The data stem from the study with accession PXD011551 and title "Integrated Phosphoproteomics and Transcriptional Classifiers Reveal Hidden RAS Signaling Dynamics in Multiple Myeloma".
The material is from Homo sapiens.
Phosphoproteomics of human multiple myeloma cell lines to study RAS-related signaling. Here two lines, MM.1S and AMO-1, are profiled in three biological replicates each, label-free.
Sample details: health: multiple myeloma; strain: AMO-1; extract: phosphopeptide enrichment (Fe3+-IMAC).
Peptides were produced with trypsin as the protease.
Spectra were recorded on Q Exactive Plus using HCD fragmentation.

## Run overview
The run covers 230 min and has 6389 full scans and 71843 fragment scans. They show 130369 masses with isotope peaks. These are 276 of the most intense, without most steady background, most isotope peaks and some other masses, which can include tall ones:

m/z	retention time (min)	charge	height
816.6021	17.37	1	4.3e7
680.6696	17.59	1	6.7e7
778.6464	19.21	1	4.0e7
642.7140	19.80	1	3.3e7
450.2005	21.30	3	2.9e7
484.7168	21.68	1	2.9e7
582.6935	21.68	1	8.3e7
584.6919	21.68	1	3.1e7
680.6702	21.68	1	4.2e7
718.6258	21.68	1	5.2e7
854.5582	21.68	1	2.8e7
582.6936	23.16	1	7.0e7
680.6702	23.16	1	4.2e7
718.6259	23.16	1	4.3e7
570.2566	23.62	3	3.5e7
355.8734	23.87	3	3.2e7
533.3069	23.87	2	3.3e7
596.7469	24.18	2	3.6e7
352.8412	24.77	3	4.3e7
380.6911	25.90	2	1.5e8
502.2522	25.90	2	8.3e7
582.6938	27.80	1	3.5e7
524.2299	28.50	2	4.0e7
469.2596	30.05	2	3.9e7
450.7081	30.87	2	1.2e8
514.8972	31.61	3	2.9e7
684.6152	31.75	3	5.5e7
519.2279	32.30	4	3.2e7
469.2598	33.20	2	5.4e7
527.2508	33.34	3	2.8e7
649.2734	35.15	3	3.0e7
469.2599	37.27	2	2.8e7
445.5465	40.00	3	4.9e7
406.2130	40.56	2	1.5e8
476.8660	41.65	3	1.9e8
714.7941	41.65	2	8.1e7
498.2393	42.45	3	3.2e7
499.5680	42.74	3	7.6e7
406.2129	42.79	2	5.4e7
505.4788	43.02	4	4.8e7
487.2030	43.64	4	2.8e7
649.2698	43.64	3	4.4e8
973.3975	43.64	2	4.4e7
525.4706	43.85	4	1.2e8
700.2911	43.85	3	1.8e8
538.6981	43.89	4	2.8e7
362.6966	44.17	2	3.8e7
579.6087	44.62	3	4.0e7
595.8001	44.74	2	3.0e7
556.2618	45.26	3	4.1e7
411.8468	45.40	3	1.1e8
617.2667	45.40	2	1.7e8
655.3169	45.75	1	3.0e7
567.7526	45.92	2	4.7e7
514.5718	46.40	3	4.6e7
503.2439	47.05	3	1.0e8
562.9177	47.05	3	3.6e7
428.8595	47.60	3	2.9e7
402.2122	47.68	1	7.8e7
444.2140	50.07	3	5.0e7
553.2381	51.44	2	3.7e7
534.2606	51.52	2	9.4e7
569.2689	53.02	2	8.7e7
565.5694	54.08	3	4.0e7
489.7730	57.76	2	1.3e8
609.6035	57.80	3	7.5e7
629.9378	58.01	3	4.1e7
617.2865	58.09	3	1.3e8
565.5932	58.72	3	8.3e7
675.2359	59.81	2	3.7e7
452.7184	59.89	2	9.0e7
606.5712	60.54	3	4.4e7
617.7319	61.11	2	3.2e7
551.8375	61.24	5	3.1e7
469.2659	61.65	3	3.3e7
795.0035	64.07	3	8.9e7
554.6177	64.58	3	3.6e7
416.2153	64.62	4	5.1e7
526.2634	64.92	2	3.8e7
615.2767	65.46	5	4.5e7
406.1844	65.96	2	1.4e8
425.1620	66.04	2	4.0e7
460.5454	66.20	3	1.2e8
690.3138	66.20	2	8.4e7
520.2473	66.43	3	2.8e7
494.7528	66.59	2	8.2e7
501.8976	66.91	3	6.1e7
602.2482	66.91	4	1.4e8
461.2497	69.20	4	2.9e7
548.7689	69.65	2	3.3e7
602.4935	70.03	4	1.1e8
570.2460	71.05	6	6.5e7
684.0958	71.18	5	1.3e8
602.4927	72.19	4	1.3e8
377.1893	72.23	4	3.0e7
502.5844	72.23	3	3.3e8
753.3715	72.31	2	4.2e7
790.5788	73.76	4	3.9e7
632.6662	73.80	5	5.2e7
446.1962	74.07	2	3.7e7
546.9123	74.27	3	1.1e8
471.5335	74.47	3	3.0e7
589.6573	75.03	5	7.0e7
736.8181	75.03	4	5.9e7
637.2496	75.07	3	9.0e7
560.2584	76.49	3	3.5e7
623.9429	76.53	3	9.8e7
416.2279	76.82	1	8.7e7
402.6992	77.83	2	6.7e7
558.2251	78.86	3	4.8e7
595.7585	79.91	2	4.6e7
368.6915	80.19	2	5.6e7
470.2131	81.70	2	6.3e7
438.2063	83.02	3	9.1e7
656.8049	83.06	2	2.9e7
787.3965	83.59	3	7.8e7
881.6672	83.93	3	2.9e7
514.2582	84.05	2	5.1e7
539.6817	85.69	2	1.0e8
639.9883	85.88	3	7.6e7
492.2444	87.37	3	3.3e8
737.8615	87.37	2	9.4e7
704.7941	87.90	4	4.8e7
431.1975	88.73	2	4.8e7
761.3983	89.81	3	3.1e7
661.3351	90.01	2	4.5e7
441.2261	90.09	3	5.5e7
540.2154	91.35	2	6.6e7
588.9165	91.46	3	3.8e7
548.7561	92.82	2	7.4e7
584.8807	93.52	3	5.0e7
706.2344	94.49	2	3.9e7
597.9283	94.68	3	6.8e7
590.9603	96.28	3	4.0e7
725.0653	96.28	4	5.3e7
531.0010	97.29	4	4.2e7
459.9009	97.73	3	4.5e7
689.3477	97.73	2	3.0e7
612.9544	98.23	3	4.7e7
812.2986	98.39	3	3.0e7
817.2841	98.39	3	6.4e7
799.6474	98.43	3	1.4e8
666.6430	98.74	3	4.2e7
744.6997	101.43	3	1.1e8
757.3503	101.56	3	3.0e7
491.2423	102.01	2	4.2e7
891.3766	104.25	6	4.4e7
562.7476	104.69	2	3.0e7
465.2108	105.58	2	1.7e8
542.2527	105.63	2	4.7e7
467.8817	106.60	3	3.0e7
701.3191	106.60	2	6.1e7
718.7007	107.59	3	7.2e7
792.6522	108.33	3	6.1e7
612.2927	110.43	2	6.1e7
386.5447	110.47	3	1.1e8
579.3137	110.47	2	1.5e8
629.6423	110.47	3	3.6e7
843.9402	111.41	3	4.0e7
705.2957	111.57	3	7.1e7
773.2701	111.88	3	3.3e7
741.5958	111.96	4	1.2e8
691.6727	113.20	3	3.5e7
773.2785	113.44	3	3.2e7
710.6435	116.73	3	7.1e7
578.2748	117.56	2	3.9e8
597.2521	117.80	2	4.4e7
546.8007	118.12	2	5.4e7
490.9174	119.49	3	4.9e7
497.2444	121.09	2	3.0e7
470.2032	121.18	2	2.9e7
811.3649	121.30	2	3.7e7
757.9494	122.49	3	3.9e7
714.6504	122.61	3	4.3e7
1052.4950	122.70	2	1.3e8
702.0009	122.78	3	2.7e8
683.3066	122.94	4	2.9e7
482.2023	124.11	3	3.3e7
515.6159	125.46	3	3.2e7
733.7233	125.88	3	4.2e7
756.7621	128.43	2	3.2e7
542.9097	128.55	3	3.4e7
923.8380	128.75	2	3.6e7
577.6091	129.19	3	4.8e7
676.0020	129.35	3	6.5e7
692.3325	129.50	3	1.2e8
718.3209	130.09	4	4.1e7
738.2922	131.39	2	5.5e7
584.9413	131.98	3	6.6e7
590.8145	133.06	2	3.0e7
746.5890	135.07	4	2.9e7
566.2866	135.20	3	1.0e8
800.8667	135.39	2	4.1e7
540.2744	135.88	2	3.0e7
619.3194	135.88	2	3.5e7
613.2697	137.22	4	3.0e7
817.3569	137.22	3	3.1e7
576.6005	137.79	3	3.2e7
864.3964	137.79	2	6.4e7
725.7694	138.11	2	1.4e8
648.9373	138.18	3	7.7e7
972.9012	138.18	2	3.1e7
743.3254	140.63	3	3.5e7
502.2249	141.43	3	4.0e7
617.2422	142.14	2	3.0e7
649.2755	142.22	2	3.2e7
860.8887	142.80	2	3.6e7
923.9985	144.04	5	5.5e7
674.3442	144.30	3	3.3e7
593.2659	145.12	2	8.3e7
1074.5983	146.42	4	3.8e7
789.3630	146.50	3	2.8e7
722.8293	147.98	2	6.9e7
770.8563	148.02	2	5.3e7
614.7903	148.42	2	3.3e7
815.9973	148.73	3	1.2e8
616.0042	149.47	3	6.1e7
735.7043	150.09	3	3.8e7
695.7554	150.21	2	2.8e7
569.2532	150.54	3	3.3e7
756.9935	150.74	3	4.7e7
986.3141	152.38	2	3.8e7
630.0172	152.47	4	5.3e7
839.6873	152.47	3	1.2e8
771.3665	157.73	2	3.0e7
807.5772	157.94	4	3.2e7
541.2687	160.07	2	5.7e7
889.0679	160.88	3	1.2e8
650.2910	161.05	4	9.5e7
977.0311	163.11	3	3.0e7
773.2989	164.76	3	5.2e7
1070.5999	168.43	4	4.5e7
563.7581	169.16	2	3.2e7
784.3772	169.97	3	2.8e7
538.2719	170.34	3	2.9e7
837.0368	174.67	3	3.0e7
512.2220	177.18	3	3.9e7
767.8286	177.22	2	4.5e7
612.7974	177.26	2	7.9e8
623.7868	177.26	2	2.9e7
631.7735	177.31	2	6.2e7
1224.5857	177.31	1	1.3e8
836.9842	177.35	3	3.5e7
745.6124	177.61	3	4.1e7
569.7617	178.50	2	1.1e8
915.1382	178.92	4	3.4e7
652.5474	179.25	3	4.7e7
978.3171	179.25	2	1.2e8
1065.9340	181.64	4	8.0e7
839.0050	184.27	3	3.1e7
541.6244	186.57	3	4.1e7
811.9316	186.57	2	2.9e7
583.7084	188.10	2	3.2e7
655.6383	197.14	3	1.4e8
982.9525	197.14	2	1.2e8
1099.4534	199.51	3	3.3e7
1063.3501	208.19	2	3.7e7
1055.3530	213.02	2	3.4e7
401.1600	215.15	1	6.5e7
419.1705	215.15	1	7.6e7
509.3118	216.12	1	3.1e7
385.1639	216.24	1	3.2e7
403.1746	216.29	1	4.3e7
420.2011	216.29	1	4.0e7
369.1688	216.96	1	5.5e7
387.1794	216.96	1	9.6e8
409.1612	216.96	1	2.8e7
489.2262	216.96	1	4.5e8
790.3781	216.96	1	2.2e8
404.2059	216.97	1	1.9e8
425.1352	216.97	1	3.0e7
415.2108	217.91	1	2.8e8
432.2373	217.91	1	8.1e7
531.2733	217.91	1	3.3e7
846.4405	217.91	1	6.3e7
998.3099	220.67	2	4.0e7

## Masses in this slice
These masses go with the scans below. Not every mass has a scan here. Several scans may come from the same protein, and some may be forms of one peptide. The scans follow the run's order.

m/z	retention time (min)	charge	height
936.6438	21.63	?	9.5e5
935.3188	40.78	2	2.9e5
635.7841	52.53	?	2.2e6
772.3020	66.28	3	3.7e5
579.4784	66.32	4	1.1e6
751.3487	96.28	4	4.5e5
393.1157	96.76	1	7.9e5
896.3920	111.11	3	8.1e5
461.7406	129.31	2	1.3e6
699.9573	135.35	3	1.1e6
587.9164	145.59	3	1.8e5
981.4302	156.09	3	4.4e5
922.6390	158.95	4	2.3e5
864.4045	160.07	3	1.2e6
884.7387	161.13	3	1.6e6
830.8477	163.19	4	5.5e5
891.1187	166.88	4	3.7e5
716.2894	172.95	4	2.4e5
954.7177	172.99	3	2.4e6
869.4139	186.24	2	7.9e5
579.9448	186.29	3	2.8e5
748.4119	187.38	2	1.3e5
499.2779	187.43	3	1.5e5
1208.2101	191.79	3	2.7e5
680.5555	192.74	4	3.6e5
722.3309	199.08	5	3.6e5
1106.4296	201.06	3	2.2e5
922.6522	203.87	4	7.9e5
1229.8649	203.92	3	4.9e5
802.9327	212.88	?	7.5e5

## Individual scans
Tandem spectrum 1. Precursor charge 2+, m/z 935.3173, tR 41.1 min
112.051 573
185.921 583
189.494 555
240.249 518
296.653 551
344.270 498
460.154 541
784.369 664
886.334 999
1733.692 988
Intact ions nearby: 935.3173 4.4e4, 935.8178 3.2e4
Putative IDs: no reliable match

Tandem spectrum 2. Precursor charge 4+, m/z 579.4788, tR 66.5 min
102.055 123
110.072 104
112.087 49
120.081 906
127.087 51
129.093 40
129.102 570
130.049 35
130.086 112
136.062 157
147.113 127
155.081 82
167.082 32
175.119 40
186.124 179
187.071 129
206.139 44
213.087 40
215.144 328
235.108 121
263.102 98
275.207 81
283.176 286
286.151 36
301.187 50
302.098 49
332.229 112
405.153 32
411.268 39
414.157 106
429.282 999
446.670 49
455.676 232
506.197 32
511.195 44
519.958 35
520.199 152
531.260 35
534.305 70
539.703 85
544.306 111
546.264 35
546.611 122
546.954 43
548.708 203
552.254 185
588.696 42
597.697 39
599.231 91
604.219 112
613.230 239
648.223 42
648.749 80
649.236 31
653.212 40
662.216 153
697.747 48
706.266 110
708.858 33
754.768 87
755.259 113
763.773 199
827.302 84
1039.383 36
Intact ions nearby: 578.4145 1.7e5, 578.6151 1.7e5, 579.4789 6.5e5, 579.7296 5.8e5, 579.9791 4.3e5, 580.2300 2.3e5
Putative IDs:
1. EREHC(+57.02)DT(+79.97)EGEADDFDPGKK [confident]
Protein: Bromodomain-containing protein 9 (BRD9, Q9H8M2)
Fragment annotation: 429.282 is y4 | 120.081 is imm(F) | 129.102 is y1-H2O | 215.144 is y4 2+ | 283.176 is int PGK | 613.230 is b10-H3PO4 2+ | 455.676 is b7-H3PO4 2+ | 548.708 is b9-H3PO4 2+ | 763.773 is b13-H3PO4 2+ | 552.254 is b4 | 186.124 is int GK | 662.216 is b10 2+ | 520.199 is b8-H3PO4 2+ | 187.071 is int EG | 147.113 is y1 | 102.055 is a1 | 235.108 is int DF-CO | 755.259 is b12 2+ | 130.086 is y1-NH3 | 332.229 is y3 | 544.306 is y5 | 706.266 is b12-H3PO4 2+ | 414.157 is b6 2+ | 110.072 is imm(H) | 263.102 is int DF | 827.302 is b6 | 155.081 is int PG | 275.207 is y2 | 648.749 is b11-H3PO4 2+ | 127.087 is int PG-CO | 112.087 is imm(R-NH3) | 302.098 is int ADD | 697.747 is b11 2+ | 588.696 is b9-H2O 2+ | 653.212 is b10-H2O 2+ | 213.087 is int DP | 597.697 is b9 2+ | 411.268 is y4-H2O | 286.151 is b2 | 1039.383 is b8-H3PO4 | 405.153 is b6-H2O 2+

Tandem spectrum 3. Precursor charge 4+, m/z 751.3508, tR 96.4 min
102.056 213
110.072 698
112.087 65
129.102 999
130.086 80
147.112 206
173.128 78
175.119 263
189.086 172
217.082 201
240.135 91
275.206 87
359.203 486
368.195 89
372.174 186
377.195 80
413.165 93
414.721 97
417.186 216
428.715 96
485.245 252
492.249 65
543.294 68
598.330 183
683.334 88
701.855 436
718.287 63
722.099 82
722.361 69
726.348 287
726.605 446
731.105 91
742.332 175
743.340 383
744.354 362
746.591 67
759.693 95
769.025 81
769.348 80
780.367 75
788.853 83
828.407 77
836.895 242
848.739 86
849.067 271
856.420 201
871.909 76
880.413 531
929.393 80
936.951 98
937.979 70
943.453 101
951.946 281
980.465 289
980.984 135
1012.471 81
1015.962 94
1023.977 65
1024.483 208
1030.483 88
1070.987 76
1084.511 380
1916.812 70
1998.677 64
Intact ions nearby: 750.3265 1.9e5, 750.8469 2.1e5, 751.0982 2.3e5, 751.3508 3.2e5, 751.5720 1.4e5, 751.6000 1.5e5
Putative IDs:
1. GGSRPSSNLSSLSNASERDQHHLGS(+79.97)PSR via the M+2 peak [confident]
Protein: Bromodomain-containing protein 9 (BRD9, Q9H8M2)
Fragment annotation: 110.072 is imm(H) | 880.413 is y16-H3PO4 2+ | 359.203 is y3 | 726.605 is precursor-H3PO4 4+ isotope | 743.340 is b8 | 1084.511 is b21 2+ | 744.354 is y13-H3PO4 2+ | 980.465 is y18-H3PO4 2+ | 726.348 is precursor-H3PO4 4+ | 951.946 is b19 2+ | 175.119 is y1 | 485.245 is y5-H3PO4 | 836.895 is y15-H3PO4 2+ | 417.186 is y7 2+ | 102.056 is imm(E) | 1024.483 is y19-H3PO4 2+ isotope | 217.082 is int SE | 856.420 is b9 | 372.174 is b8 2+ | 598.330 is y6-H3PO4 | 189.086 is int SE-CO | 943.453 is b10 | 936.951 is y17-H3PO4 2+ | 428.715 is b9 2+ | 1015.962 is b20 2+ | 368.195 is y7-H3PO4 2+ | 1030.483 is b11 | 769.025 is b22 3+ | 1012.471 is b11-H2O | 929.393 is y16 2+ | 746.591 is precursor-NH3 4+ | 1023.977 is y19-H3PO4 2+ | 112.087 is imm(R-NH3)

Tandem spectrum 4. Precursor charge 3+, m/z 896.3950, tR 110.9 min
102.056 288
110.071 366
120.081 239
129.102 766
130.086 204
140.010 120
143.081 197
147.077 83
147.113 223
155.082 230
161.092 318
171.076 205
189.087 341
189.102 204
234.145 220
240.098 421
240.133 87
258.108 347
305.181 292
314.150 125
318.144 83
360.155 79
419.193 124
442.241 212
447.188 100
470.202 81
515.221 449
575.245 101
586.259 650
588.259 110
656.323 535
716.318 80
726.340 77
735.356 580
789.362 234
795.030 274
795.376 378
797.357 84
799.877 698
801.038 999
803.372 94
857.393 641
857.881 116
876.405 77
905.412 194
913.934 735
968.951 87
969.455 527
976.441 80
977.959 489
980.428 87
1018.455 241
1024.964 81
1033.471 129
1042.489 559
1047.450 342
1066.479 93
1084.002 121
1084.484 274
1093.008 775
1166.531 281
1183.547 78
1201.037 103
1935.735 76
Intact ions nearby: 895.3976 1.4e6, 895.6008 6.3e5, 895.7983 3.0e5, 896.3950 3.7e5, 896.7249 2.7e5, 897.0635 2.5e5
Putative IDs:
1. TSS(+79.97)FTEQLDEGTPNRENASTHASK [likely]
2. TS(+79.97)SFTEQLDEGTPNRENASTHASK [unlikely]
Protein: a variant or close relative of Golgin subfamily A member 4 (GOLGA4, Q13439)
Fragment annotation, taking the likeliest candidate: 1093.008 is y20 2+ | 129.102 is y1-H2O | 913.934 is y17 2+ | 799.877 is y15 2+ | 857.393 is y16 2+ | 735.356 is y14 2+ | 1042.489 is y19 2+ | 656.323 is y12 2+ | 969.455 is y18-NH3 2+ | 977.959 is y18 2+ | 110.071 is imm(H) | 258.108 is b3-H3PO4 | 189.087 is b2 | 161.092 is a2 | 305.181 is y3 | 102.056 is imm(E) | 120.081 is imm(F) | 147.113 is y1 | 234.145 is y2 | 442.241 is y4 | 171.076 is b2-H2O | 130.086 is y1-NH3 | 905.412 is y17-NH3 2+ | 1033.471 is y19-H2O 2+ | 1084.002 is y20-H2O 2+ | 980.428 is b18-H3PO4 2+ | 968.951 is y18-H2O 2+ | 876.405 is b8-H3PO4

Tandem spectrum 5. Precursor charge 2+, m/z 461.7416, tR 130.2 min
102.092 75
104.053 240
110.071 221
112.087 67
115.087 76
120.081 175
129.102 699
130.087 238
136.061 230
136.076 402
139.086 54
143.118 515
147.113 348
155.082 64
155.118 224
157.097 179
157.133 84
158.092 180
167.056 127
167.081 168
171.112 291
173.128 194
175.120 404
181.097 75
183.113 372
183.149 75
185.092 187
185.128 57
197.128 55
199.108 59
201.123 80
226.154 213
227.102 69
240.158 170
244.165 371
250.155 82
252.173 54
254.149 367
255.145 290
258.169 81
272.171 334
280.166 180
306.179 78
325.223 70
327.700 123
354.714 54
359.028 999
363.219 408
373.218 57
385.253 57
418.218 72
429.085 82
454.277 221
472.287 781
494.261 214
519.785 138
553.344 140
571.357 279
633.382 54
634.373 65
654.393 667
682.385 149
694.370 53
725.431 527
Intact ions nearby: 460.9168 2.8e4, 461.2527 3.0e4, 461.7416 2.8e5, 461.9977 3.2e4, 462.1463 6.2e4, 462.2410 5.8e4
Putative IDs:
1. VAT(+79.97)VSLPR [confident]
Protein: Trypsin (P00761, Sus scrofa), a common contaminant
Fragment annotation: 472.287 is y4 | 654.393 is y6-H3PO4 | 725.431 is y7-H3PO4 | 143.118 is a2 | 363.219 is y7-H3PO4 2+ | 175.120 is y1 | 183.113 is int SL-H2O | 254.149 is b3-H3PO4 | 272.171 is y2 | 171.112 is b2 | 255.145 is y2-NH3 | 571.357 is y5 | 454.277 is y4-H2O | 173.128 is int SL-CO | 158.092 is y1-NH3 | 327.700 is y6-H3PO4 2+ | 201.123 is int SL | 112.087 is imm(R-NH3) | 385.253 is y3

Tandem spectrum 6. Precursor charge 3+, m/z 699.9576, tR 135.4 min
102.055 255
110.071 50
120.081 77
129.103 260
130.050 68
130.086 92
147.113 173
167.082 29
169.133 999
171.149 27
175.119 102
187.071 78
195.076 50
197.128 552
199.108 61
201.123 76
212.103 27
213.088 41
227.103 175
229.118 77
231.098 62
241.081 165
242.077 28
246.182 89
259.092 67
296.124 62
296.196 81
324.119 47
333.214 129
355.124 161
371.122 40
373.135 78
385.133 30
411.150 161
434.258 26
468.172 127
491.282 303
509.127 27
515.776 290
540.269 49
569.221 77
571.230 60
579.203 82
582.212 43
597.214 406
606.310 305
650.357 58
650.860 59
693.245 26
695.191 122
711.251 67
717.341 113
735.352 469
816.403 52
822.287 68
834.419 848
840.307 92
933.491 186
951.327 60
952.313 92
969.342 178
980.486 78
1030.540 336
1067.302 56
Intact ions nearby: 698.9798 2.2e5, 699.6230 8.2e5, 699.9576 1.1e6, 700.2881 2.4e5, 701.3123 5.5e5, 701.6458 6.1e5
Putative IDs:
1. EENPES(+79.97)DGEPVVEDGTSVK via the M+1 peak [confident]
Protein: Golgin subfamily A member 4 (GOLGA4, Q13439)
Fragment annotation: 169.133 is int PV-CO | 834.419 is y8 | 197.128 is int PV | 735.352 is y7 | 1030.540 is y10 | 606.310 is y6 | 491.282 is y5 | 515.776 is y10 2+ | 129.103 is y1-H2O | 102.055 is a1 | 933.491 is y9 | 969.342 is b9-H3PO4 | 227.103 is int PE | 147.113 is y1 | 241.081 is b2-H2O | 355.124 is b3-H2O | 333.214 is y3 | 695.191 is int PES(+79.97)DGE | 717.341 is y7-H2O | 130.086 is y1-NH3 | 840.307 is b8-H3PO4 | 246.182 is y2 | 296.196 is int PVV | 373.135 is b3 | 187.071 is int GE | 229.118 is int VE | 201.123 is int VE-CO | 259.092 is b2 | 231.098 is a2 | 199.108 is int PE-CO | 816.403 is y8-H2O | 540.269 is int PVVED | 509.127 is int PES(+79.97)D | 212.103 is int NP | 434.258 is y4

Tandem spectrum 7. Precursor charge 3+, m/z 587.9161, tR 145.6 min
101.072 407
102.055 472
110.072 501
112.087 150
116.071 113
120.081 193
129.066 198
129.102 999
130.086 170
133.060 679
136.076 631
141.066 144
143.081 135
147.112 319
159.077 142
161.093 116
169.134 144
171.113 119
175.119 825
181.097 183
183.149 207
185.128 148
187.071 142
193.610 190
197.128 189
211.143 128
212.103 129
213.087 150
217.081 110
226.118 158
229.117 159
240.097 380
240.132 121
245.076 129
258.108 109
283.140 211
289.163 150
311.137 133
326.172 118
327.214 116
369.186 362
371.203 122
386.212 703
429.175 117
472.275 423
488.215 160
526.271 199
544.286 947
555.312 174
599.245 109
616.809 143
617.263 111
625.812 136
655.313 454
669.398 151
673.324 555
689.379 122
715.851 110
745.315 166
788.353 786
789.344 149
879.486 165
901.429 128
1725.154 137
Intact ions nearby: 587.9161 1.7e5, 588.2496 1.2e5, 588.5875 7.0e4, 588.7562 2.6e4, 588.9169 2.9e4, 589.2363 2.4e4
Putative IDs:
1. TSS(+79.97)FTEQLDEGTPNR [possible]
2. TS(+79.97)SFTEQLDEGTPNR [unlikely]
3. TSSFT(+79.97)EQLDEGTPNR [unlikely]
4. T(+79.97)SSFTEQLDEGTPNR [unlikely]
Protein: Golgin subfamily A member 4 (GOLGA4, Q13439)
Fragment annotation, taking the likeliest candidate: 544.286 is y5 | 175.119 is y1 | 788.353 is y7 | 386.212 is y3 | 673.324 is y6 | 102.055 is imm(E) | 655.313 is y6-H2O | 101.072 is imm(Q) | 369.186 is y3-NH3 | 526.271 is y5-H2O | 120.081 is imm(F) | 193.610 is y3 2+ | 112.087 is imm(R-NH3) | 289.163 is y2 | 901.429 is y8 | 161.093 is a2 | 258.108 is b3-H3PO4

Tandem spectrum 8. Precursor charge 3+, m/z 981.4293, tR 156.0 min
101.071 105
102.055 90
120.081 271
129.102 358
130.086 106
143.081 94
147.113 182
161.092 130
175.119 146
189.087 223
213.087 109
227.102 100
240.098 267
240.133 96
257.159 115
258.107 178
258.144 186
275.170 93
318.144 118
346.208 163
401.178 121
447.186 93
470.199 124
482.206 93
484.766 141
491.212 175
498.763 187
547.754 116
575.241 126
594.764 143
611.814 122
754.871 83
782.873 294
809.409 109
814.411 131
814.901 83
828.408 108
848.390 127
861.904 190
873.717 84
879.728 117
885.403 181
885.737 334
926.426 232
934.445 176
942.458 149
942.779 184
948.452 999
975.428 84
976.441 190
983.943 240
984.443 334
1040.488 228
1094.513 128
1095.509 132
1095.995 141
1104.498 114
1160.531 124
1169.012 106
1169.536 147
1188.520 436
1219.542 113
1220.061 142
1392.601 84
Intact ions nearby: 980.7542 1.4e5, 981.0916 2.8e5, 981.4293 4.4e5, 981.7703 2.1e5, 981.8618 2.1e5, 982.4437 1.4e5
Putative IDs:
1. TSS(+79.97)FTEQLDEGTPNRESGDTQSFAQK via the M+2 peak [likely]
2. TS(+79.97)SFTEQLDEGTPNRESGDTQSFAQK via the M+2 peak [unlikely]
3. TSSFT(+79.97)EQLDEGTPNRESGDTQSFAQK via the M+2 peak [unlikely]
Protein: Golgin subfamily A member 4 (GOLGA4, Q13439)
Fragment annotation, taking the likeliest candidate: 129.102 is y1-H2O | 984.443 is y18 2+ isotope | 782.873 is y14 2+ | 120.081 is imm(F) | 983.943 is y18 2+ | 926.426 is y17 2+ | 1040.488 is y19 2+ | 189.087 is b2 | 861.904 is y16 2+ | 258.144 is y2-NH3 | 147.113 is y1 | 258.107 is b3-H3PO4 | 346.208 is y3 | 1095.995 is y20-NH3 2+ | 1095.509 is y20-H2O 2+ | 161.092 is a2 | 1160.531 is y21-NH3 2+ | 257.159 is y2-H2O | 1104.498 is y20 2+ | 1219.542 is y22 2+ | 809.409 is y7 | 130.086 is y1-NH3 | 1169.012 is y21 2+ | 101.071 is imm(Q) | 275.170 is y2 | 102.055 is imm(E) | 975.428 is y18-NH3 2+

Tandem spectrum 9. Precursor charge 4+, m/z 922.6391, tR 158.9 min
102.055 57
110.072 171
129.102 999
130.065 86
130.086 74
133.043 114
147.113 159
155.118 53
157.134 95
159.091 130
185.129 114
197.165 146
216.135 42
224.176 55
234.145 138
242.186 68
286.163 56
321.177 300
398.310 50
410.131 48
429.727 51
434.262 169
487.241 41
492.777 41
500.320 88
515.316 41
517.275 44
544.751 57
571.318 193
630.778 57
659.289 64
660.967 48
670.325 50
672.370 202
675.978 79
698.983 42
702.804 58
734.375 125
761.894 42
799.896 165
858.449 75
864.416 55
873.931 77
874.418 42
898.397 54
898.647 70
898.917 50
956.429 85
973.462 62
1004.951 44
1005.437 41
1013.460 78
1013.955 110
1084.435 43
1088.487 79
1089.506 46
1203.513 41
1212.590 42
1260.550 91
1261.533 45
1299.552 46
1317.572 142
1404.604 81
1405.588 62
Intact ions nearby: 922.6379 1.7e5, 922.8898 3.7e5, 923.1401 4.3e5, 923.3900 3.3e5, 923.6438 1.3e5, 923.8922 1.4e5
Putative IDs:
1. KIALESEGRPEEQMES(+79.97)DNC(+57.02)SGGDDDWTHLSSK [confident]
Protein: Sequestosome-1 (SQSTM1, Q13501)
Fragment annotation: 129.102 is y1-H2O | 321.177 is y3 | 672.370 is y6 | 571.318 is y5 | 110.072 is imm(H) | 434.262 is y4 | 799.896 is b14 2+ | 147.113 is y1 | 1317.572 is y12 | 234.145 is y2 | 159.091 is imm(W) | 734.375 is b13 2+ | 133.043 is imm(C(cam)) | 185.129 is int IA | 1013.955 is b18-H3PO4 2+ isotope | 157.134 is int IA-CO | 1260.550 is y11 | 1404.604 is y13 | 1013.460 is b18-H3PO4 2+ | 858.449 is y7 | 130.086 is y1-NH3 | 242.186 is b2 | 659.289 is y12 2+ | 702.804 is y13 2+ | 102.055 is imm(E) | 544.751 is y9 2+ | 630.778 is y11 2+ | 286.163 is y5 2+ | 864.416 is b15 2+ | 224.176 is b2-H2O | 429.727 is y7 2+ | 1299.552 is y12-H2O | 216.135 is y2-H2O | 492.777 is b9 2+ | 1005.437 is b17 2+ | 487.241 is y8 2+

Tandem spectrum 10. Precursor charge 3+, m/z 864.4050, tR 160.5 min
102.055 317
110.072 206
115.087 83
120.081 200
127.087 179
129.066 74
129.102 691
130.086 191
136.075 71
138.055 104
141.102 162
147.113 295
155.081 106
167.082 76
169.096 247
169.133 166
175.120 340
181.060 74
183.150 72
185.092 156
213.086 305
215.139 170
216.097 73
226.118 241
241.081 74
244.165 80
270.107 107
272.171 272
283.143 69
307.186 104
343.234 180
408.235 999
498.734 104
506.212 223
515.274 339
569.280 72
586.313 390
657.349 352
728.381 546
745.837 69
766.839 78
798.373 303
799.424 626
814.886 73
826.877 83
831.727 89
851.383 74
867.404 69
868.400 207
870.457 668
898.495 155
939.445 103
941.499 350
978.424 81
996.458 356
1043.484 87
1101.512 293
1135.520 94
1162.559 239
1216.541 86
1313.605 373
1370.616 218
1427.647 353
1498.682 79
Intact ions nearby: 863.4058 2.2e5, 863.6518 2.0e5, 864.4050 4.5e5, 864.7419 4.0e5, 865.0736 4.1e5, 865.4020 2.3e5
Putative IDs: unidentified

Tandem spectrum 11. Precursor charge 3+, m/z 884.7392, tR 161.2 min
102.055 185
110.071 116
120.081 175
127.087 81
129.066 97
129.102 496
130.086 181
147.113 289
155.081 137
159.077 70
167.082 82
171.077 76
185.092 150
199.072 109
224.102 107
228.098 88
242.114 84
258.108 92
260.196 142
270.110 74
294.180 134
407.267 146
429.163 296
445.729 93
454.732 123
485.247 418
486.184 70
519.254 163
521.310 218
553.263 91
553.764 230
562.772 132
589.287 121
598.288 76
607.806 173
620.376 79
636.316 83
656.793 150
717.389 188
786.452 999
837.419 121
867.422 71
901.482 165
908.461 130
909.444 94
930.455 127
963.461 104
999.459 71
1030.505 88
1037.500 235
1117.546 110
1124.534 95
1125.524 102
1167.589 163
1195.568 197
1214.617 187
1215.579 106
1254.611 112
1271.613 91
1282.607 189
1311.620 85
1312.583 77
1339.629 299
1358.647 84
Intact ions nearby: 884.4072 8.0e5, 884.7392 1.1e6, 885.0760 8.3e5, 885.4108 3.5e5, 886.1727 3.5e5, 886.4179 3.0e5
Putative IDs:
1. AGEARPGPTAESASGPSEDPS(+79.97)VNFLK via the M+1 peak [confident]
Protein: Sequestosome-1 (SQSTM1, Q13501)
Fragment annotation: 786.452 is y7-H3PO4 | 129.102 is y1-H2O | 485.247 is b5 | 1339.629 is b15 | 429.163 is int PSED | 147.113 is y1 | 1037.500 is b11 | 553.764 is b12-H2O 2+ | 521.310 is y4 | 1195.568 is b13 | 1282.607 is b14 | 1214.617 is y11-H3PO4 | 102.055 is imm(E) | 130.086 is y1-NH3 | 120.081 is imm(F) | 607.806 is y11-H3PO4 2+ | 901.482 is y8-H3PO4 | 519.254 is b11 2+ | 185.092 is int PS | 656.793 is y11 2+ | 407.267 is y3 | 260.196 is y2 | 155.081 is int PG | 562.772 is b12 2+ | 908.461 is b10 | 454.732 is b10 2+ | 589.287 is b13-H2O 2+ | 837.419 is b9 | 1254.611 is a14 | 1117.546 is y10-H3PO4 | 224.102 is int SGP-H2O | 129.066 is b2 | 1124.534 is b12 | 445.729 is b10-H2O 2+ | 258.108 is b3 | 553.263 is int PGPTAE | 1271.613 is y12-H3PO4 | 1311.620 is a15 | 1358.647 is y13-H3PO4 | 242.114 is int SGP | 636.316 is y12-H3PO4 2+ | 167.082 is int PS-H2O | 127.087 is int PG-CO | 620.376 is y5 | 1312.583 is y11 | 598.288 is b13 2+ | 999.459 is y8 | 159.077 is int SA

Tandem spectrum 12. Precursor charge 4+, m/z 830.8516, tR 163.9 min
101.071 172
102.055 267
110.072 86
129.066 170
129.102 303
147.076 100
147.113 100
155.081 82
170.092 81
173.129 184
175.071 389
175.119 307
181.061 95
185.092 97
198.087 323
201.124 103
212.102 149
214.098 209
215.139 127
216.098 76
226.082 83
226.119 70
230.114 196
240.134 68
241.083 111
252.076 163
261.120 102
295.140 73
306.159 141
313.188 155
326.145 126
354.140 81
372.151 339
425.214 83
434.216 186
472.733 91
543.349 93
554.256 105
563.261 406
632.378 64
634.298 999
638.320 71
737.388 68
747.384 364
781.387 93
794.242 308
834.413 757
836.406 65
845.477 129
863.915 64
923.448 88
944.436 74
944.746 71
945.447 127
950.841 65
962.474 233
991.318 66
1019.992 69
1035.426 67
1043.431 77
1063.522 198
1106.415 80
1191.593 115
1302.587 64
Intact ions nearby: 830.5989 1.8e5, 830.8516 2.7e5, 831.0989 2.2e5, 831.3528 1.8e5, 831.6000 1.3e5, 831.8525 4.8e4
Putative IDs:
1. SSSQPSSC(+57.02)C(+57.02)SDPS(+79.97)KPGGNVEGATQSLAEQMR via the M+1 peak [unlikely]
2. SSS(+79.97)QPSSC(+57.02)C(+57.02)SDPSKPGGNVEGATQSLAEQMR via the M+1 peak [unlikely]
3. SSSQPSSC(+57.02)C(+57.02)S(+79.97)DPSKPGGNVEGATQSLAEQMR via the M+1 peak [unlikely]
4. SSSQPSS(+79.97)C(+57.02)C(+57.02)SDPSKPGGNVEGATQSLAEQMR via the M+1 peak [unlikely]
Protein: Sequestosome-1 (SQSTM1, Q13501), if the peptide is right
Fragment annotation, taking the likeliest candidate: 634.298 is y5 | 834.413 is y7 | 563.261 is y4 | 175.071 is b2 | 747.384 is y6 | 372.151 is b4-H2O | 198.087 is int SQ-H2O | 175.119 is y1 | 102.055 is imm(E) | 962.474 is y8 | 1063.522 is y9 | 230.114 is int TQ | 434.216 is y3 | 173.129 is int SL-CO | 101.071 is imm(Q) | 129.066 is int GA | 212.102 is int PGG | 306.159 is y2 | 945.447 is y8-NH3 | 326.145 is int PGGN | 554.256 is int PGGNVE | 201.124 is int SL | 147.076 is a2 | 185.092 is int PS | 472.733 is y8-H2O 2+ | 425.214 is int PGGNV | 155.081 is int PG | 216.098 is int SQ | 226.119 is int QP | 950.841 is b18 2+ | 863.915 is y17-H2O 2+

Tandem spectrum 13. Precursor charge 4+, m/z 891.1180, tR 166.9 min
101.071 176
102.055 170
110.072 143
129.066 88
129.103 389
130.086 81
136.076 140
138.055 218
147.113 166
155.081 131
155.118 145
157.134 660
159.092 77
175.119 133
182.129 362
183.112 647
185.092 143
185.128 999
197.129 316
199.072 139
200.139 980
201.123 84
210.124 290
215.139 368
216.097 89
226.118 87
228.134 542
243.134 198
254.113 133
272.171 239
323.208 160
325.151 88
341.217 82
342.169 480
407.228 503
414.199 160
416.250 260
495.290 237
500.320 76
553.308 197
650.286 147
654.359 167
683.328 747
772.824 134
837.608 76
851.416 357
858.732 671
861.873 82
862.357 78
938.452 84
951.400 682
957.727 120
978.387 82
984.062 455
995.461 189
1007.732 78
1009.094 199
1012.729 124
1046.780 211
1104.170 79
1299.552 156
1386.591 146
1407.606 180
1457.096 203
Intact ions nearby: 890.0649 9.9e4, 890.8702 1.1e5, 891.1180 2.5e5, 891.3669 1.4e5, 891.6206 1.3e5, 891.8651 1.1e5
Putative IDs:
1. IALESEGRPEEQMESDNC(+57.02)SGGDDDWTHLS(+79.97)SK via the M+2 peak [unlikely]
2. IALESEGRPEEQMESDNC(+57.02)SGGDDDWTHLSS(+79.97)K via the M+2 peak [unlikely]
Protein: Sequestosome-1 (SQSTM1, Q13501), if the peptide is right
Fragment annotation, taking the likeliest candidate: 185.128 is b2 | 157.134 is a2 | 129.103 is y1-H2O | 416.250 is y4-H3PO4 | 553.308 is y5-H3PO4 | 101.071 is imm(Q) | 102.055 is imm(E) | 654.359 is y6-H3PO4 | 147.113 is y1 | 1299.552 is y12-H3PO4 | 650.286 is y12-H3PO4 2+ | 1386.591 is y13-H3PO4 | 110.072 is imm(H) | 130.086 is y1-NH3 | 159.092 is imm(W)

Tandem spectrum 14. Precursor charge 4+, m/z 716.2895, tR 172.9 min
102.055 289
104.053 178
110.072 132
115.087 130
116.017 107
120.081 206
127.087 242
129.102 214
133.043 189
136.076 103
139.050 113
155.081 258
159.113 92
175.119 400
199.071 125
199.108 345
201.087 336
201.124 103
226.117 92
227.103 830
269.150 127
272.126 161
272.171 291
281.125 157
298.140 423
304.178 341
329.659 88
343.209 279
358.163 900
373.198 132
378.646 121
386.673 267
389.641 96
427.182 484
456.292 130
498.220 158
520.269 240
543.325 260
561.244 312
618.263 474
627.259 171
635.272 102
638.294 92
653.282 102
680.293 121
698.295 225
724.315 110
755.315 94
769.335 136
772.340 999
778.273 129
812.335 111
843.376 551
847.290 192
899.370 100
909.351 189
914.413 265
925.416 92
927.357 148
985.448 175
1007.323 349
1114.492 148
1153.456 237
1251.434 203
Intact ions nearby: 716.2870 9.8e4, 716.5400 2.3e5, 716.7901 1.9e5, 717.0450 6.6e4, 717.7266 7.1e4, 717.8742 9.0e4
Putative IDs:
1. RFS(+79.97)FC(+57.02)C(+57.02)SPEPEAEAEAAAGPGPC(+57.02)ER [confident]
Protein: Sequestosome-1 (SQSTM1, Q13501)
Fragment annotation: 772.340 is y7 | 358.163 is y6 2+ | 227.103 is int PE | 843.376 is y8 | 427.182 is int EPEA | 618.263 is y5 | 298.140 is int PEA | 175.119 is y1 | 1007.323 is b7-H2O | 199.108 is int PE-CO | 304.178 is b2 | 201.087 is int EA | 561.244 is y4 | 102.055 is imm(E) | 386.673 is y7 2+ | 914.413 is y9 | 155.081 is int GP | 127.087 is int GP-CO | 520.269 is b4-H3PO4 | 1153.456 is b9-H3PO4 | 698.295 is y6-NH3 | 120.081 is imm(F) | 1251.434 is b9 | 133.043 is imm(C(cam)) | 985.448 is y10 | 627.259 is int PEAEAE | 272.126 is int AEA | 498.220 is int PEAEA | 281.125 is y4 2+ | 927.357 is b7-H3PO4 | 1114.492 is y11 | 373.198 is b3-H3PO4 | 778.273 is b5 | 680.293 is b5-H3PO4 | 389.641 is b5 2+ | 755.315 is y7-NH3 | 226.117 is int AGP

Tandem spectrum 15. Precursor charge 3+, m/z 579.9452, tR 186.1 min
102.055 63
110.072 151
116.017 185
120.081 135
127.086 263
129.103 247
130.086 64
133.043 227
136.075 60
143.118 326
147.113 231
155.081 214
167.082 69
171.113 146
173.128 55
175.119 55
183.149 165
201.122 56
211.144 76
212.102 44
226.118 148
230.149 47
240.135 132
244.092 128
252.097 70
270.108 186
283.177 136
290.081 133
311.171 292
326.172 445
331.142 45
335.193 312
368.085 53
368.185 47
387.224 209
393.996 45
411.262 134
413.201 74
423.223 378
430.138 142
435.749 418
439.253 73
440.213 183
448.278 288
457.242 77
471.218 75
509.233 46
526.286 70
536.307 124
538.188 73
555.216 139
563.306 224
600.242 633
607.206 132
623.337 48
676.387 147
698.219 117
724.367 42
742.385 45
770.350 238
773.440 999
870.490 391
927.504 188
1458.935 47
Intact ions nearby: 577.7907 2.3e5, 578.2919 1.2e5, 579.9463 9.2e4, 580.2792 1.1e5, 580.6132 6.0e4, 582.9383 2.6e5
Putative IDs:
1. AVS(+79.97)AEC(+57.02)LGPPLDISTK [confident]
Protein: Kinesin-like protein KIF21B (KIF21B, O75037)
Fragment annotation: 773.440 is y7 | 600.242 is b6-H3PO4 | 326.172 is int PLD | 435.749 is y8 2+ | 870.490 is y8 | 423.223 is int PPLD | 143.118 is a2 | 335.193 is y3 | 311.171 is b4-H3PO4 | 448.278 is y4 | 127.086 is int GP-CO | 129.103 is y1-H2O | 770.350 is b8-H3PO4 | 147.113 is y1 | 133.043 is imm(C(cam)) | 563.306 is y5 | 155.081 is int GP | 387.224 is y7 2+ | 927.504 is y9 | 440.213 is b5-H3PO4 | 183.149 is int PL-CO | 676.387 is y6 | 171.113 is b2 | 290.081 is int EC(+57.02) | 240.135 is b3-H3PO4 | 536.307 is int PPLDI | 698.219 is b6 | 211.144 is int PL | 439.253 is int PLDI | 538.188 is b5 | 526.286 is int PLDIS | 130.086 is y1-NH3 | 102.055 is imm(E) | 201.122 is int IS | 173.128 is int IS-CO | 368.085 is int S(+79.97)AE | 623.337 is int PPLDIS | 230.149 is y2-H2O | 331.142 is int C(+57.02)LG

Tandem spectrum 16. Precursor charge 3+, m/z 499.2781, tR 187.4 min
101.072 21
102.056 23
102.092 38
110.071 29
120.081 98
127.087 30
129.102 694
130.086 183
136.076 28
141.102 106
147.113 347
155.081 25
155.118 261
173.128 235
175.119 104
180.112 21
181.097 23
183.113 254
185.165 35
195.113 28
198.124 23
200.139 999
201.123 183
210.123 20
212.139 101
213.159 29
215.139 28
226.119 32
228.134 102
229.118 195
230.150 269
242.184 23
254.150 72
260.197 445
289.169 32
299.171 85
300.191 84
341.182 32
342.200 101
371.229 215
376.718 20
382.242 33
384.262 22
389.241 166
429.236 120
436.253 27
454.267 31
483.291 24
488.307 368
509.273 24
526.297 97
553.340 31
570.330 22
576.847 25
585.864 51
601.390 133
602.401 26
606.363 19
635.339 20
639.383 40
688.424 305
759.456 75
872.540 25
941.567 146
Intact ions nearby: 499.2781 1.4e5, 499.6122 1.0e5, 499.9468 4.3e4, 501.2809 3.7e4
Putative IDs:
1. NITKS(+79.97)LASLVEIK [probable]
2. NIT(+79.97)KSLASLVEIK [unlikely]
Protein: Kinesin-like protein KIF21B (KIF21B, O75037)
Fragment annotation, taking the likeliest candidate: 200.139 is a2 | 129.102 is y1-H2O | 260.197 is y2 | 488.307 is y4 | 147.113 is y1 | 688.424 is y6 | 230.150 is int TK | 183.113 is int SL-H2O | 173.128 is int SL-CO | 371.229 is y3-H2O | 229.118 is int VE | 130.086 is y1-NH3 | 201.123 is int SL | 389.241 is y3 | 941.567 is y9-H3PO4 | 601.390 is y5 | 429.236 is int SLVE | 228.134 is b2 | 342.200 is int LVE | 212.139 is int TK-H2O | 526.297 is b5-H3PO4 | 300.191 is int SLV | 759.456 is y7 | 585.864 is y11-H3PO4 2+ | 639.383 is b6-H3PO4 | 185.165 is int LV-CO | 213.159 is int LV | 215.139 is int IT | 872.540 is y8 | 242.184 is y2-H2O | 102.056 is imm(E) | 210.123 is b2-H2O

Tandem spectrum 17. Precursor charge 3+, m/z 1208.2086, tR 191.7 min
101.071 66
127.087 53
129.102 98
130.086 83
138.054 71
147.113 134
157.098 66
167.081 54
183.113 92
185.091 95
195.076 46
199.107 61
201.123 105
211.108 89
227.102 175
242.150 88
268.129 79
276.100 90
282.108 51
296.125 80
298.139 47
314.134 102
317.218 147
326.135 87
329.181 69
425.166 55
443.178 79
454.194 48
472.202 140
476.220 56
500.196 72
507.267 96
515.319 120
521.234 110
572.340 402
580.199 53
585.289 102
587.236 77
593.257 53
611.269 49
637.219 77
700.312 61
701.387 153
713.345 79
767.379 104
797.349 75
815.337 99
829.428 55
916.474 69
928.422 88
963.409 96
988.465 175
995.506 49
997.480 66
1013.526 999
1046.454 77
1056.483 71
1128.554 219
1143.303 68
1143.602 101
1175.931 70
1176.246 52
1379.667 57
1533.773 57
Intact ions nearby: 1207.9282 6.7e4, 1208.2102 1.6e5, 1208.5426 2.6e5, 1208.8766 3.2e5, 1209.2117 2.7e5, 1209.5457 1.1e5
Putative IDs:
1. EVDPSTGELQSLQM(+15.99)PESEGPSS(+79.97)LDPSQEGPTGLK [unlikely]
2. EVDPSTGELQSLQM(+15.99)PESEGPS(+79.97)SLDPSQEGPTGLK [unlikely]
3. EVDPSTGELQSLQM(+15.99)PES(+79.97)EGPSSLDPSQEGPTGLK [unlikely]
Protein: Sequestosome-1 (SQSTM1, Q13501)
Fragment annotation, taking the likeliest candidate: 1013.526 is y10 | 572.340 is y6 | 1128.554 is y11 | 227.102 is int PE | 701.387 is y7 | 317.218 is y3 | 472.202 is int PSTGE | 147.113 is y1 | 515.319 is y5 | 201.123 is a2 | 585.289 is int PSTGEL | 314.134 is int PES | 815.337 is b8 | 129.102 is y1-H2O | 507.267 is y10 2+ | 185.091 is int PS | 276.100 is int QM(+15.99) | 211.108 is b2-H2O | 242.150 is int LQ | 928.422 is b9 | 326.135 is b3-H2O | 130.086 is y1-NH3 | 296.125 is int PES-H2O | 443.178 is int PESE | 1046.454 is y20 2+ | 500.196 is int PESEG | 1056.483 is b10 | 329.181 is int LQS | 916.474 is y9 | 157.098 is int PS-CO | 101.071 is imm(Q) | 199.107 is int PT | 476.220 is int SLQM(+15.99) | 167.081 is int PS-H2O | 580.199 is int PSS(+79.97)LD | 611.269 is b6-H2O | 995.506 is y10-H2O

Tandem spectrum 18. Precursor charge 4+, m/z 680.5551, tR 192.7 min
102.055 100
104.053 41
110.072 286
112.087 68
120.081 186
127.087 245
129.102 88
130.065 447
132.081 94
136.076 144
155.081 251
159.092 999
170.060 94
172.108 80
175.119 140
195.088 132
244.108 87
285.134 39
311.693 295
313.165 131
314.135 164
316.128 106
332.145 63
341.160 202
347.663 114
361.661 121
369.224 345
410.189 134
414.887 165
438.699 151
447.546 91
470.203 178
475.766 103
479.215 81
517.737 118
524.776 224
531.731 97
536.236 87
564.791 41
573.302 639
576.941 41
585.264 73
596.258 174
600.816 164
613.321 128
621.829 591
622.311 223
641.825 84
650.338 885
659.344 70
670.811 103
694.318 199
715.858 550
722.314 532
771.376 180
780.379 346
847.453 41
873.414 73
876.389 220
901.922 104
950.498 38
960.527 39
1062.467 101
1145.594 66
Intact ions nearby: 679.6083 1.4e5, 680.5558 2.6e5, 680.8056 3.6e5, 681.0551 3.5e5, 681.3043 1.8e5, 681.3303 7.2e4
Putative IDs:
1. HGHFGWPGWEMGPPGNWS(+79.97)PRPPR [confident]
Protein: Sequestosome-1 (SQSTM1, Q13501)
Fragment annotation: 159.092 is imm(W) | 650.338 is y12-H3PO4 2+ | 573.302 is y10-H3PO4 2+ | 621.829 is y11-H3PO4 2+ | 715.858 is y13-H3PO4 2+ | 722.314 is b6 | 780.379 is y14-H3PO4 2+ | 369.224 is y3 | 311.693 is y5 2+ | 110.072 is imm(H) | 155.081 is int PG | 127.087 is int PG-CO | 524.776 is y9-H3PO4 2+ | 876.389 is b8 | 341.160 is int GWP | 694.318 is a6 | 120.081 is imm(F) | 470.203 is int PGWE | 596.258 is b10 2+ | 314.135 is b3-H2O | 438.699 is b8 2+ | 175.119 is y1 | 410.189 is b7 2+ | 195.088 is b2 | 361.661 is b6 2+ | 316.128 is int WE | 901.922 is y16-H3PO4 2+ | 670.811 is y11 2+ | 1062.467 is b9 | 102.055 is imm(E) | 447.546 is y11 3+ | 536.236 is b5 | 244.108 is int GW | 479.215 is b4 | 873.414 is y15-H3PO4 2+ | 112.087 is imm(R-NH3) | 1145.594 is y10-H3PO4 | 332.145 is b3 | 104.053 is imm(M) | 285.134 is int HF

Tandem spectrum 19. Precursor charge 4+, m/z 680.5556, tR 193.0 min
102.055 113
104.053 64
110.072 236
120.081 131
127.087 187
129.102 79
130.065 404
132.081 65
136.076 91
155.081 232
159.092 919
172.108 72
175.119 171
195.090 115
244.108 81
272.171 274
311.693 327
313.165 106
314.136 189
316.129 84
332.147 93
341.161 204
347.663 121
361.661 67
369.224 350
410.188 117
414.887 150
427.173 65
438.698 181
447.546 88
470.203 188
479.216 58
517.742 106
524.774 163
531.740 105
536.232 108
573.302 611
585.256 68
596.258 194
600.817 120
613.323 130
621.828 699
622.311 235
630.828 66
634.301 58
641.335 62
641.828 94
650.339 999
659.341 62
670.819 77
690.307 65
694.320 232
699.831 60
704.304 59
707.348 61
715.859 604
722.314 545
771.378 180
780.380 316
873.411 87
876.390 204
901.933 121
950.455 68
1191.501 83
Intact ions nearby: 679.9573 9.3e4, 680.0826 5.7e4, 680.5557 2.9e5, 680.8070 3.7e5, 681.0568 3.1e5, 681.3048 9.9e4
Same precursor as scan 18 and at about the same time. The peaks in common include that scan's b8, b8 2+, b10 2+, y1, y3, y5 2+, y11 2+ and y11 3+.
Putative IDs:
1. HGHFGWPGWEMGPPGNWS(+79.97)PRPPR [confident]
Protein: Sequestosome-1 (SQSTM1, Q13501)
Fragment annotation: 650.339 is y12-H3PO4 2+ | 159.092 is imm(W) | 621.828 is y11-H3PO4 2+ | 573.302 is y10-H3PO4 2+ | 715.859 is y13-H3PO4 2+ | 722.314 is b6 | 369.224 is y3 | 311.693 is y5 2+ | 780.380 is y14-H3PO4 2+ | 272.171 is y2 | 110.072 is imm(H) | 694.320 is a6 | 155.081 is int PG | 341.161 is int GWP | 876.390 is b8 | 596.258 is b10 2+ | 314.136 is b3-H2O | 470.203 is int PGWE | 127.087 is int PG-CO | 438.698 is b8 2+ | 175.119 is y1 | 524.774 is y9-H3PO4 2+ | 120.081 is imm(F) | 901.933 is y16-H3PO4 2+ | 410.188 is b7 2+ | 195.090 is b2 | 102.055 is imm(E) | 536.232 is b5 | 531.740 is b9 2+ | 332.147 is b3 | 447.546 is y11 3+ | 873.411 is y15-H3PO4 2+ | 316.129 is int WE | 1191.501 is b10 | 244.108 is int GW | 670.819 is y11 2+ | 950.455 is y17-H3PO4 2+ | 361.661 is b6 2+ | 104.053 is imm(M) | 704.304 is b6-H2O | 479.216 is b4

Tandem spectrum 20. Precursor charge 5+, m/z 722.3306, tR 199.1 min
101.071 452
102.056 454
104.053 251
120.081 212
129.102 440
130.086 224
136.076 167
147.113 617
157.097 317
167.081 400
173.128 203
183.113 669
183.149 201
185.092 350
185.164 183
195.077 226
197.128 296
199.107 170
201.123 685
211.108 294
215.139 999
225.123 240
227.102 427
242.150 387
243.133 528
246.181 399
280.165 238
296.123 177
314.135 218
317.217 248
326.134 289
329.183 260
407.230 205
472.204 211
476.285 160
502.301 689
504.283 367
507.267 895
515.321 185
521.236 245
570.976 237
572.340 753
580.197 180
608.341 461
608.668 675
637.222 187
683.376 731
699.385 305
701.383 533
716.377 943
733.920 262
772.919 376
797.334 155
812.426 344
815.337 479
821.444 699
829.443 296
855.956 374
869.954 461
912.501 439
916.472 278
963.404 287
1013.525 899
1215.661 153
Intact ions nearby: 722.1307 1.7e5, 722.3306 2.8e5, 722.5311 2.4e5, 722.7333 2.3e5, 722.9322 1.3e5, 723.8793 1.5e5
Putative IDs:
1. EVDPSTGELQS(+79.97)LQMPESEGPSSLDPSQEGPTGLK via the M+1 peak [possible]
2. EVDPSTGELQSLQMPES(+79.97)EGPSSLDPSQEGPTGLK via the M+1 peak [unlikely]
3. EVDPSTGELQSLQMPESEGPSS(+79.97)LDPSQEGPTGLK via the M+1 peak [unlikely]
4. EVDPSTGELQSLQMPESEGPS(+79.97)SLDPSQEGPTGLK via the M+1 peak [unlikely]
Protein: Sequestosome-1 (SQSTM1, Q13501)
Fragment annotation, taking the likeliest candidate: 1013.525 is y10 | 507.267 is y10 2+ | 572.340 is y6 | 683.376 is y7-H2O | 201.123 is a2 | 147.113 is y1 | 701.383 is y7 | 815.337 is b8 | 102.056 is a1 | 101.071 is imm(Q) | 129.102 is y1-H2O | 829.443 is y8 | 211.108 is b2-H2O | 326.134 is b3-H2O | 916.472 is y9 | 104.053 is imm(M) | 317.217 is y3 | 130.086 is y1-NH3 | 314.135 is int PES | 472.204 is int PSTGE | 515.321 is y5 | 296.123 is int PES-H2O | 797.334 is b8-H2O

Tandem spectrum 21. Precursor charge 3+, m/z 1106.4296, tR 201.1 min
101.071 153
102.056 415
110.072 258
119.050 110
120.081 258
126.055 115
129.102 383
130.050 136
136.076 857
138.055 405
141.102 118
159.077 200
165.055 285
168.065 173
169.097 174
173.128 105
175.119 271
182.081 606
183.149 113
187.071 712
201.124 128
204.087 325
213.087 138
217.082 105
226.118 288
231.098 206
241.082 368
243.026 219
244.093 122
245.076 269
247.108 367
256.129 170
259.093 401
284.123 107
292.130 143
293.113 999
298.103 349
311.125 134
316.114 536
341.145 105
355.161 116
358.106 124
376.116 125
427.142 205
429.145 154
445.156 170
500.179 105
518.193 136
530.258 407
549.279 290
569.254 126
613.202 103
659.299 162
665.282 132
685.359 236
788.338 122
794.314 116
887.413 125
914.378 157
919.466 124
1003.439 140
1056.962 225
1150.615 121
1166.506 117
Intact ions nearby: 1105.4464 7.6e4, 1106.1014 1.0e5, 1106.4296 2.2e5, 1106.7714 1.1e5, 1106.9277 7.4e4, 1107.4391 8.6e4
Putative IDs:
1. GEEEGEEEGEEEEEESSDSSSSSDGEGALRR [possible]
Protein: Histone-lysine N-methyltransferase SETD1A (SETD1A, O15047), if the peptide is right
Fragment annotation: 187.071 is b2 | 316.114 is b3 | 102.056 is imm(E) | 298.103 is b3-H2O | 175.119 is y1 | 427.142 is b4-H2O | 159.077 is a2 | 445.156 is b4 | 613.202 is b6-H2O

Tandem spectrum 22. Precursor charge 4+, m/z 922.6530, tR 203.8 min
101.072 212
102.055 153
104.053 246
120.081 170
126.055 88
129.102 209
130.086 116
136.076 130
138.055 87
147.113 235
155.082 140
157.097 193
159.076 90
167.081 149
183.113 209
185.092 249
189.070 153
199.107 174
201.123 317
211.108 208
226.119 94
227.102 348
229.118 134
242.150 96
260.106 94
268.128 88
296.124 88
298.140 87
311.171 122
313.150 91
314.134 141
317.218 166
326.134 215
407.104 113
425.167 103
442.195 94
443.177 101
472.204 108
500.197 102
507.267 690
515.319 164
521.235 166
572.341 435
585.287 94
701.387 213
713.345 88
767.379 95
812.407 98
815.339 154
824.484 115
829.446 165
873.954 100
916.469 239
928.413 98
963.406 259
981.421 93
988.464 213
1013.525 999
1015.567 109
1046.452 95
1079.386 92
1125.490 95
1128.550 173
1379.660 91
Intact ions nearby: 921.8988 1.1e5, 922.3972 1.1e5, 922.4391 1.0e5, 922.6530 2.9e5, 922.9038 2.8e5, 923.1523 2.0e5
Putative IDs:
1. EVDPSTGELQS(+79.97)LQMPES(+79.97)EGPSSLDPSQEGPTGLK via the M+1 peak [unlikely]
2. EVDPSTGELQS(+79.97)LQMPESEGPS(+79.97)SLDPSQEGPTGLK via the M+1 peak [unlikely]
3. EVDPSTGELQS(+79.97)LQMPESEGPSS(+79.97)LDPSQEGPTGLK via the M+1 peak [unlikely]
4. EVDPSTGELQSLQMPES(+79.97)EGPS(+79.97)SLDPSQEGPTGLK via the M+1 peak [unlikely]
Protein: Sequestosome-1 (SQSTM1, Q13501), if the peptide is right
Fragment annotation, taking the likeliest candidate: 1013.525 is y10 | 507.267 is y10 2+ | 572.341 is y6 | 227.102 is int PE | 201.123 is a2 | 185.092 is int PS | 104.053 is imm(M) | 916.469 is y9 | 147.113 is y1 | 326.134 is b3-H2O | 701.387 is y7 | 101.072 is imm(Q) | 129.102 is y1-H2O | 211.108 is b2-H2O | 157.097 is int PS-CO | 199.107 is int PT | 1128.550 is y11 | 317.218 is y3 | 829.446 is y8 | 515.319 is y5 | 815.339 is b8 | 102.055 is a1 | 167.081 is int PS-H2O | 155.082 is int GP | 229.118 is b2 | 130.086 is y1-NH3 | 472.204 is int PSTGE | 812.407 is y8-NH3 | 242.150 is int LQ | 1046.452 is y20 2+ | 442.195 is int PSQE | 585.287 is int PSTGEL | 260.106 is int QM | 313.150 is int PSQ | 159.076 is int TG

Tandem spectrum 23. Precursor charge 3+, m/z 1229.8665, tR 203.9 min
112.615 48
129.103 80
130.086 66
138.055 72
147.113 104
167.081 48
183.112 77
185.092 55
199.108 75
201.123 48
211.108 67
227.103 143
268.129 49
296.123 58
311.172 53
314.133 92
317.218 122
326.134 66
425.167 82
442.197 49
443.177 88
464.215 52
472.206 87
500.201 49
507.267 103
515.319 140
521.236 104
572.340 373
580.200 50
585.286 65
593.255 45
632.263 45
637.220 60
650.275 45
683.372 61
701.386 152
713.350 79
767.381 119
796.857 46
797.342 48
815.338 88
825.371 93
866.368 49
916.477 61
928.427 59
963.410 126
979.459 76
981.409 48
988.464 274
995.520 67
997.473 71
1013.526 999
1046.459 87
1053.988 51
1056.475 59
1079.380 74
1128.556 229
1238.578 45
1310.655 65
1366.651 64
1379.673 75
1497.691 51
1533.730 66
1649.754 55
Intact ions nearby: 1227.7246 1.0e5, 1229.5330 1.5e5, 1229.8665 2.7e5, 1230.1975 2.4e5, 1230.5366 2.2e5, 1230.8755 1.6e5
Putative IDs:
1. EVDPSTGELQS(+79.97)LQMPESEGPSS(+79.97)LDPSQEGPTGLK via the M+1 peak [likely]
2. EVDPSTGELQS(+79.97)LQMPESEGPS(+79.97)SLDPSQEGPTGLK via the M+1 peak [unlikely]
Protein: Sequestosome-1 (SQSTM1, Q13501)
Fragment annotation, taking the likeliest candidate: 1013.526 is y10 | 572.340 is y6 | 1128.556 is y11 | 701.386 is y7 | 227.103 is int PE | 515.319 is y5 | 317.218 is y3 | 147.113 is y1 | 507.267 is y10 2+ | 825.371 is y16 2+ | 314.133 is int PES | 815.338 is b8 | 443.177 is int PESE | 472.206 is int PSTGE | 1046.459 is y20 2+ | 129.103 is y1-H2O | 199.108 is int PT | 997.473 is y20-H3PO4 2+ | 995.520 is y10-H2O | 211.108 is b2-H2O | 130.086 is y1-NH3 | 326.134 is b3-H2O | 585.286 is int PSTGEL | 1310.655 is y13-H3PO4 | 1366.651 is b13-H3PO4 | 916.477 is y9 | 683.372 is y7-H2O | 1056.475 is b10 | 928.427 is b9 | 296.123 is int PES-H2O | 1649.754 is y16 | 185.092 is int PS | 1497.691 is b14-H3PO4 | 580.200 is int PSS(+79.97)LD | 500.201 is int PESEG | 442.197 is int PSQE | 167.081 is int PS-H2O | 201.123 is a2 | 796.857 is y15 2+ | 1238.578 is b12-H3PO4

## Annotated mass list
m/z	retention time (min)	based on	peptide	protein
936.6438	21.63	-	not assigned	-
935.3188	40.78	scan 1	not assigned	-
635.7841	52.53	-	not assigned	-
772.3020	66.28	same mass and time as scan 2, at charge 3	EREHC(+57.02)DT(+79.97)EGEADDFDPGKK	BRD9
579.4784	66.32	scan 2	EREHC(+57.02)DT(+79.97)EGEADDFDPGKK	BRD9
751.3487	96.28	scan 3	GGSRPSSNLSSLSNASERDQHHLGS(+79.97)PSR via the M+2 peak	BRD9
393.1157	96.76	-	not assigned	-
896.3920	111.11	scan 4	TSS(+79.97)FTEQLDEGTPNRENASTHASK (site uncertain)	a variant or close relative of GOLGA4
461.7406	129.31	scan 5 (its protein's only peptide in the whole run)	VAT(+79.97)VSLPR	Trypsin (P00761) of Sus scrofa, a contaminant (rests on one peptide)
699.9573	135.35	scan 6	EENPES(+79.97)DGEPVVEDGTSVK via the M+1 peak	GOLGA4
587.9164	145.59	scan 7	TSS(+79.97)FTEQLDEGTPNR (site uncertain)	GOLGA4
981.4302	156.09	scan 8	TSS(+79.97)FTEQLDEGTPNRESGDTQSFAQK via the M+2 peak (site uncertain)	GOLGA4
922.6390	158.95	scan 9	KIALESEGRPEEQMES(+79.97)DNC(+57.02)SGGDDDWTHLSSK	SQSTM1
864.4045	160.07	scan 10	not assigned	-
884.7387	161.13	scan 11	AGEARPGPTAESASGPSEDPS(+79.97)VNFLK via the M+1 peak	SQSTM1
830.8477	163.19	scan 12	SSSQPSSC(+57.02)C(+57.02)SDPS(+79.97)KPGGNVEGATQSLAEQMR via the M+1 peak (only a guess)	SQSTM1, if the peptide is right
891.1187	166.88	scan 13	IALESEGRPEEQMESDNC(+57.02)SGGDDDWTHLS(+79.97)SK via the M+2 peak (only a guess)	SQSTM1, if the peptide is right
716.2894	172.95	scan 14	RFS(+79.97)FC(+57.02)C(+57.02)SPEPEAEAEAAAGPGPC(+57.02)ER	SQSTM1
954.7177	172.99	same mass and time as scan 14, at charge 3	RFS(+79.97)FC(+57.02)C(+57.02)SPEPEAEAEAAAGPGPC(+57.02)ER	SQSTM1
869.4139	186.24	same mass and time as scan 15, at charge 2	AVS(+79.97)AEC(+57.02)LGPPLDISTK	KIF21B
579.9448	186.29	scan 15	AVS(+79.97)AEC(+57.02)LGPPLDISTK	KIF21B
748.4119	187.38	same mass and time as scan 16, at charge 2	NITKS(+79.97)LASLVEIK (site uncertain)	KIF21B
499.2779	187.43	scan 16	NITKS(+79.97)LASLVEIK (site uncertain)	KIF21B
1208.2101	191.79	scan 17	EVDPSTGELQSLQM(+15.99)PESEGPSS(+79.97)LDPSQEGPTGLK (site uncertain)	SQSTM1
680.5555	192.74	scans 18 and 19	HGHFGWPGWEMGPPGNWS(+79.97)PRPPR	SQSTM1
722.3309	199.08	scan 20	EVDPSTGELQS(+79.97)LQMPESEGPSSLDPSQEGPTGLK via the M+1 peak (site uncertain)	SQSTM1
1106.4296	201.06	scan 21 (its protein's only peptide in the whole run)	GEEEGEEEGEEEEEESSDSSSSSDGEGALRR (uncertain)	SETD1A, if the peptide is right (rests on one peptide)
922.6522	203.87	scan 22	EVDPSTGELQS(+79.97)LQMPES(+79.97)EGPSSLDPSQEGPTGLK via the M+1 peak (only a guess)	SQSTM1, if the peptide is right
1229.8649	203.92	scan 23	EVDPSTGELQS(+79.97)LQMPESEGPSS(+79.97)LDPSQEGPTGLK via the M+1 peak (site uncertain)	SQSTM1
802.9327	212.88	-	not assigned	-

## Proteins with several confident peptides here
- Scans 2 and 3: 2 peptides of Bromodomain-containing protein 9 (BRD9, Q9H8M2). These scans cover residues 97-115 and 542-569 of its 597 residues.
- Scans 4, 6, 7 and 8: 4 peptides of Golgin subfamily A member 4 (GOLGA4, Q13439) or of its close relatives.
- Scans 9, 11, 14, 17, 18, 19, 20 and 23: 5 peptides of Sequestosome-1 (SQSTM1, Q13501). These scans cover residues 22-46, 190-238 and 313-378 of its 440 residues. Scans 12, 13 and 22 may belong here too.
- Scans 15 and 16: 2 peptides of Kinesin-like protein KIF21B (KIF21B, O75037). These scans cover residues 1147-1175 of its 1637 residues.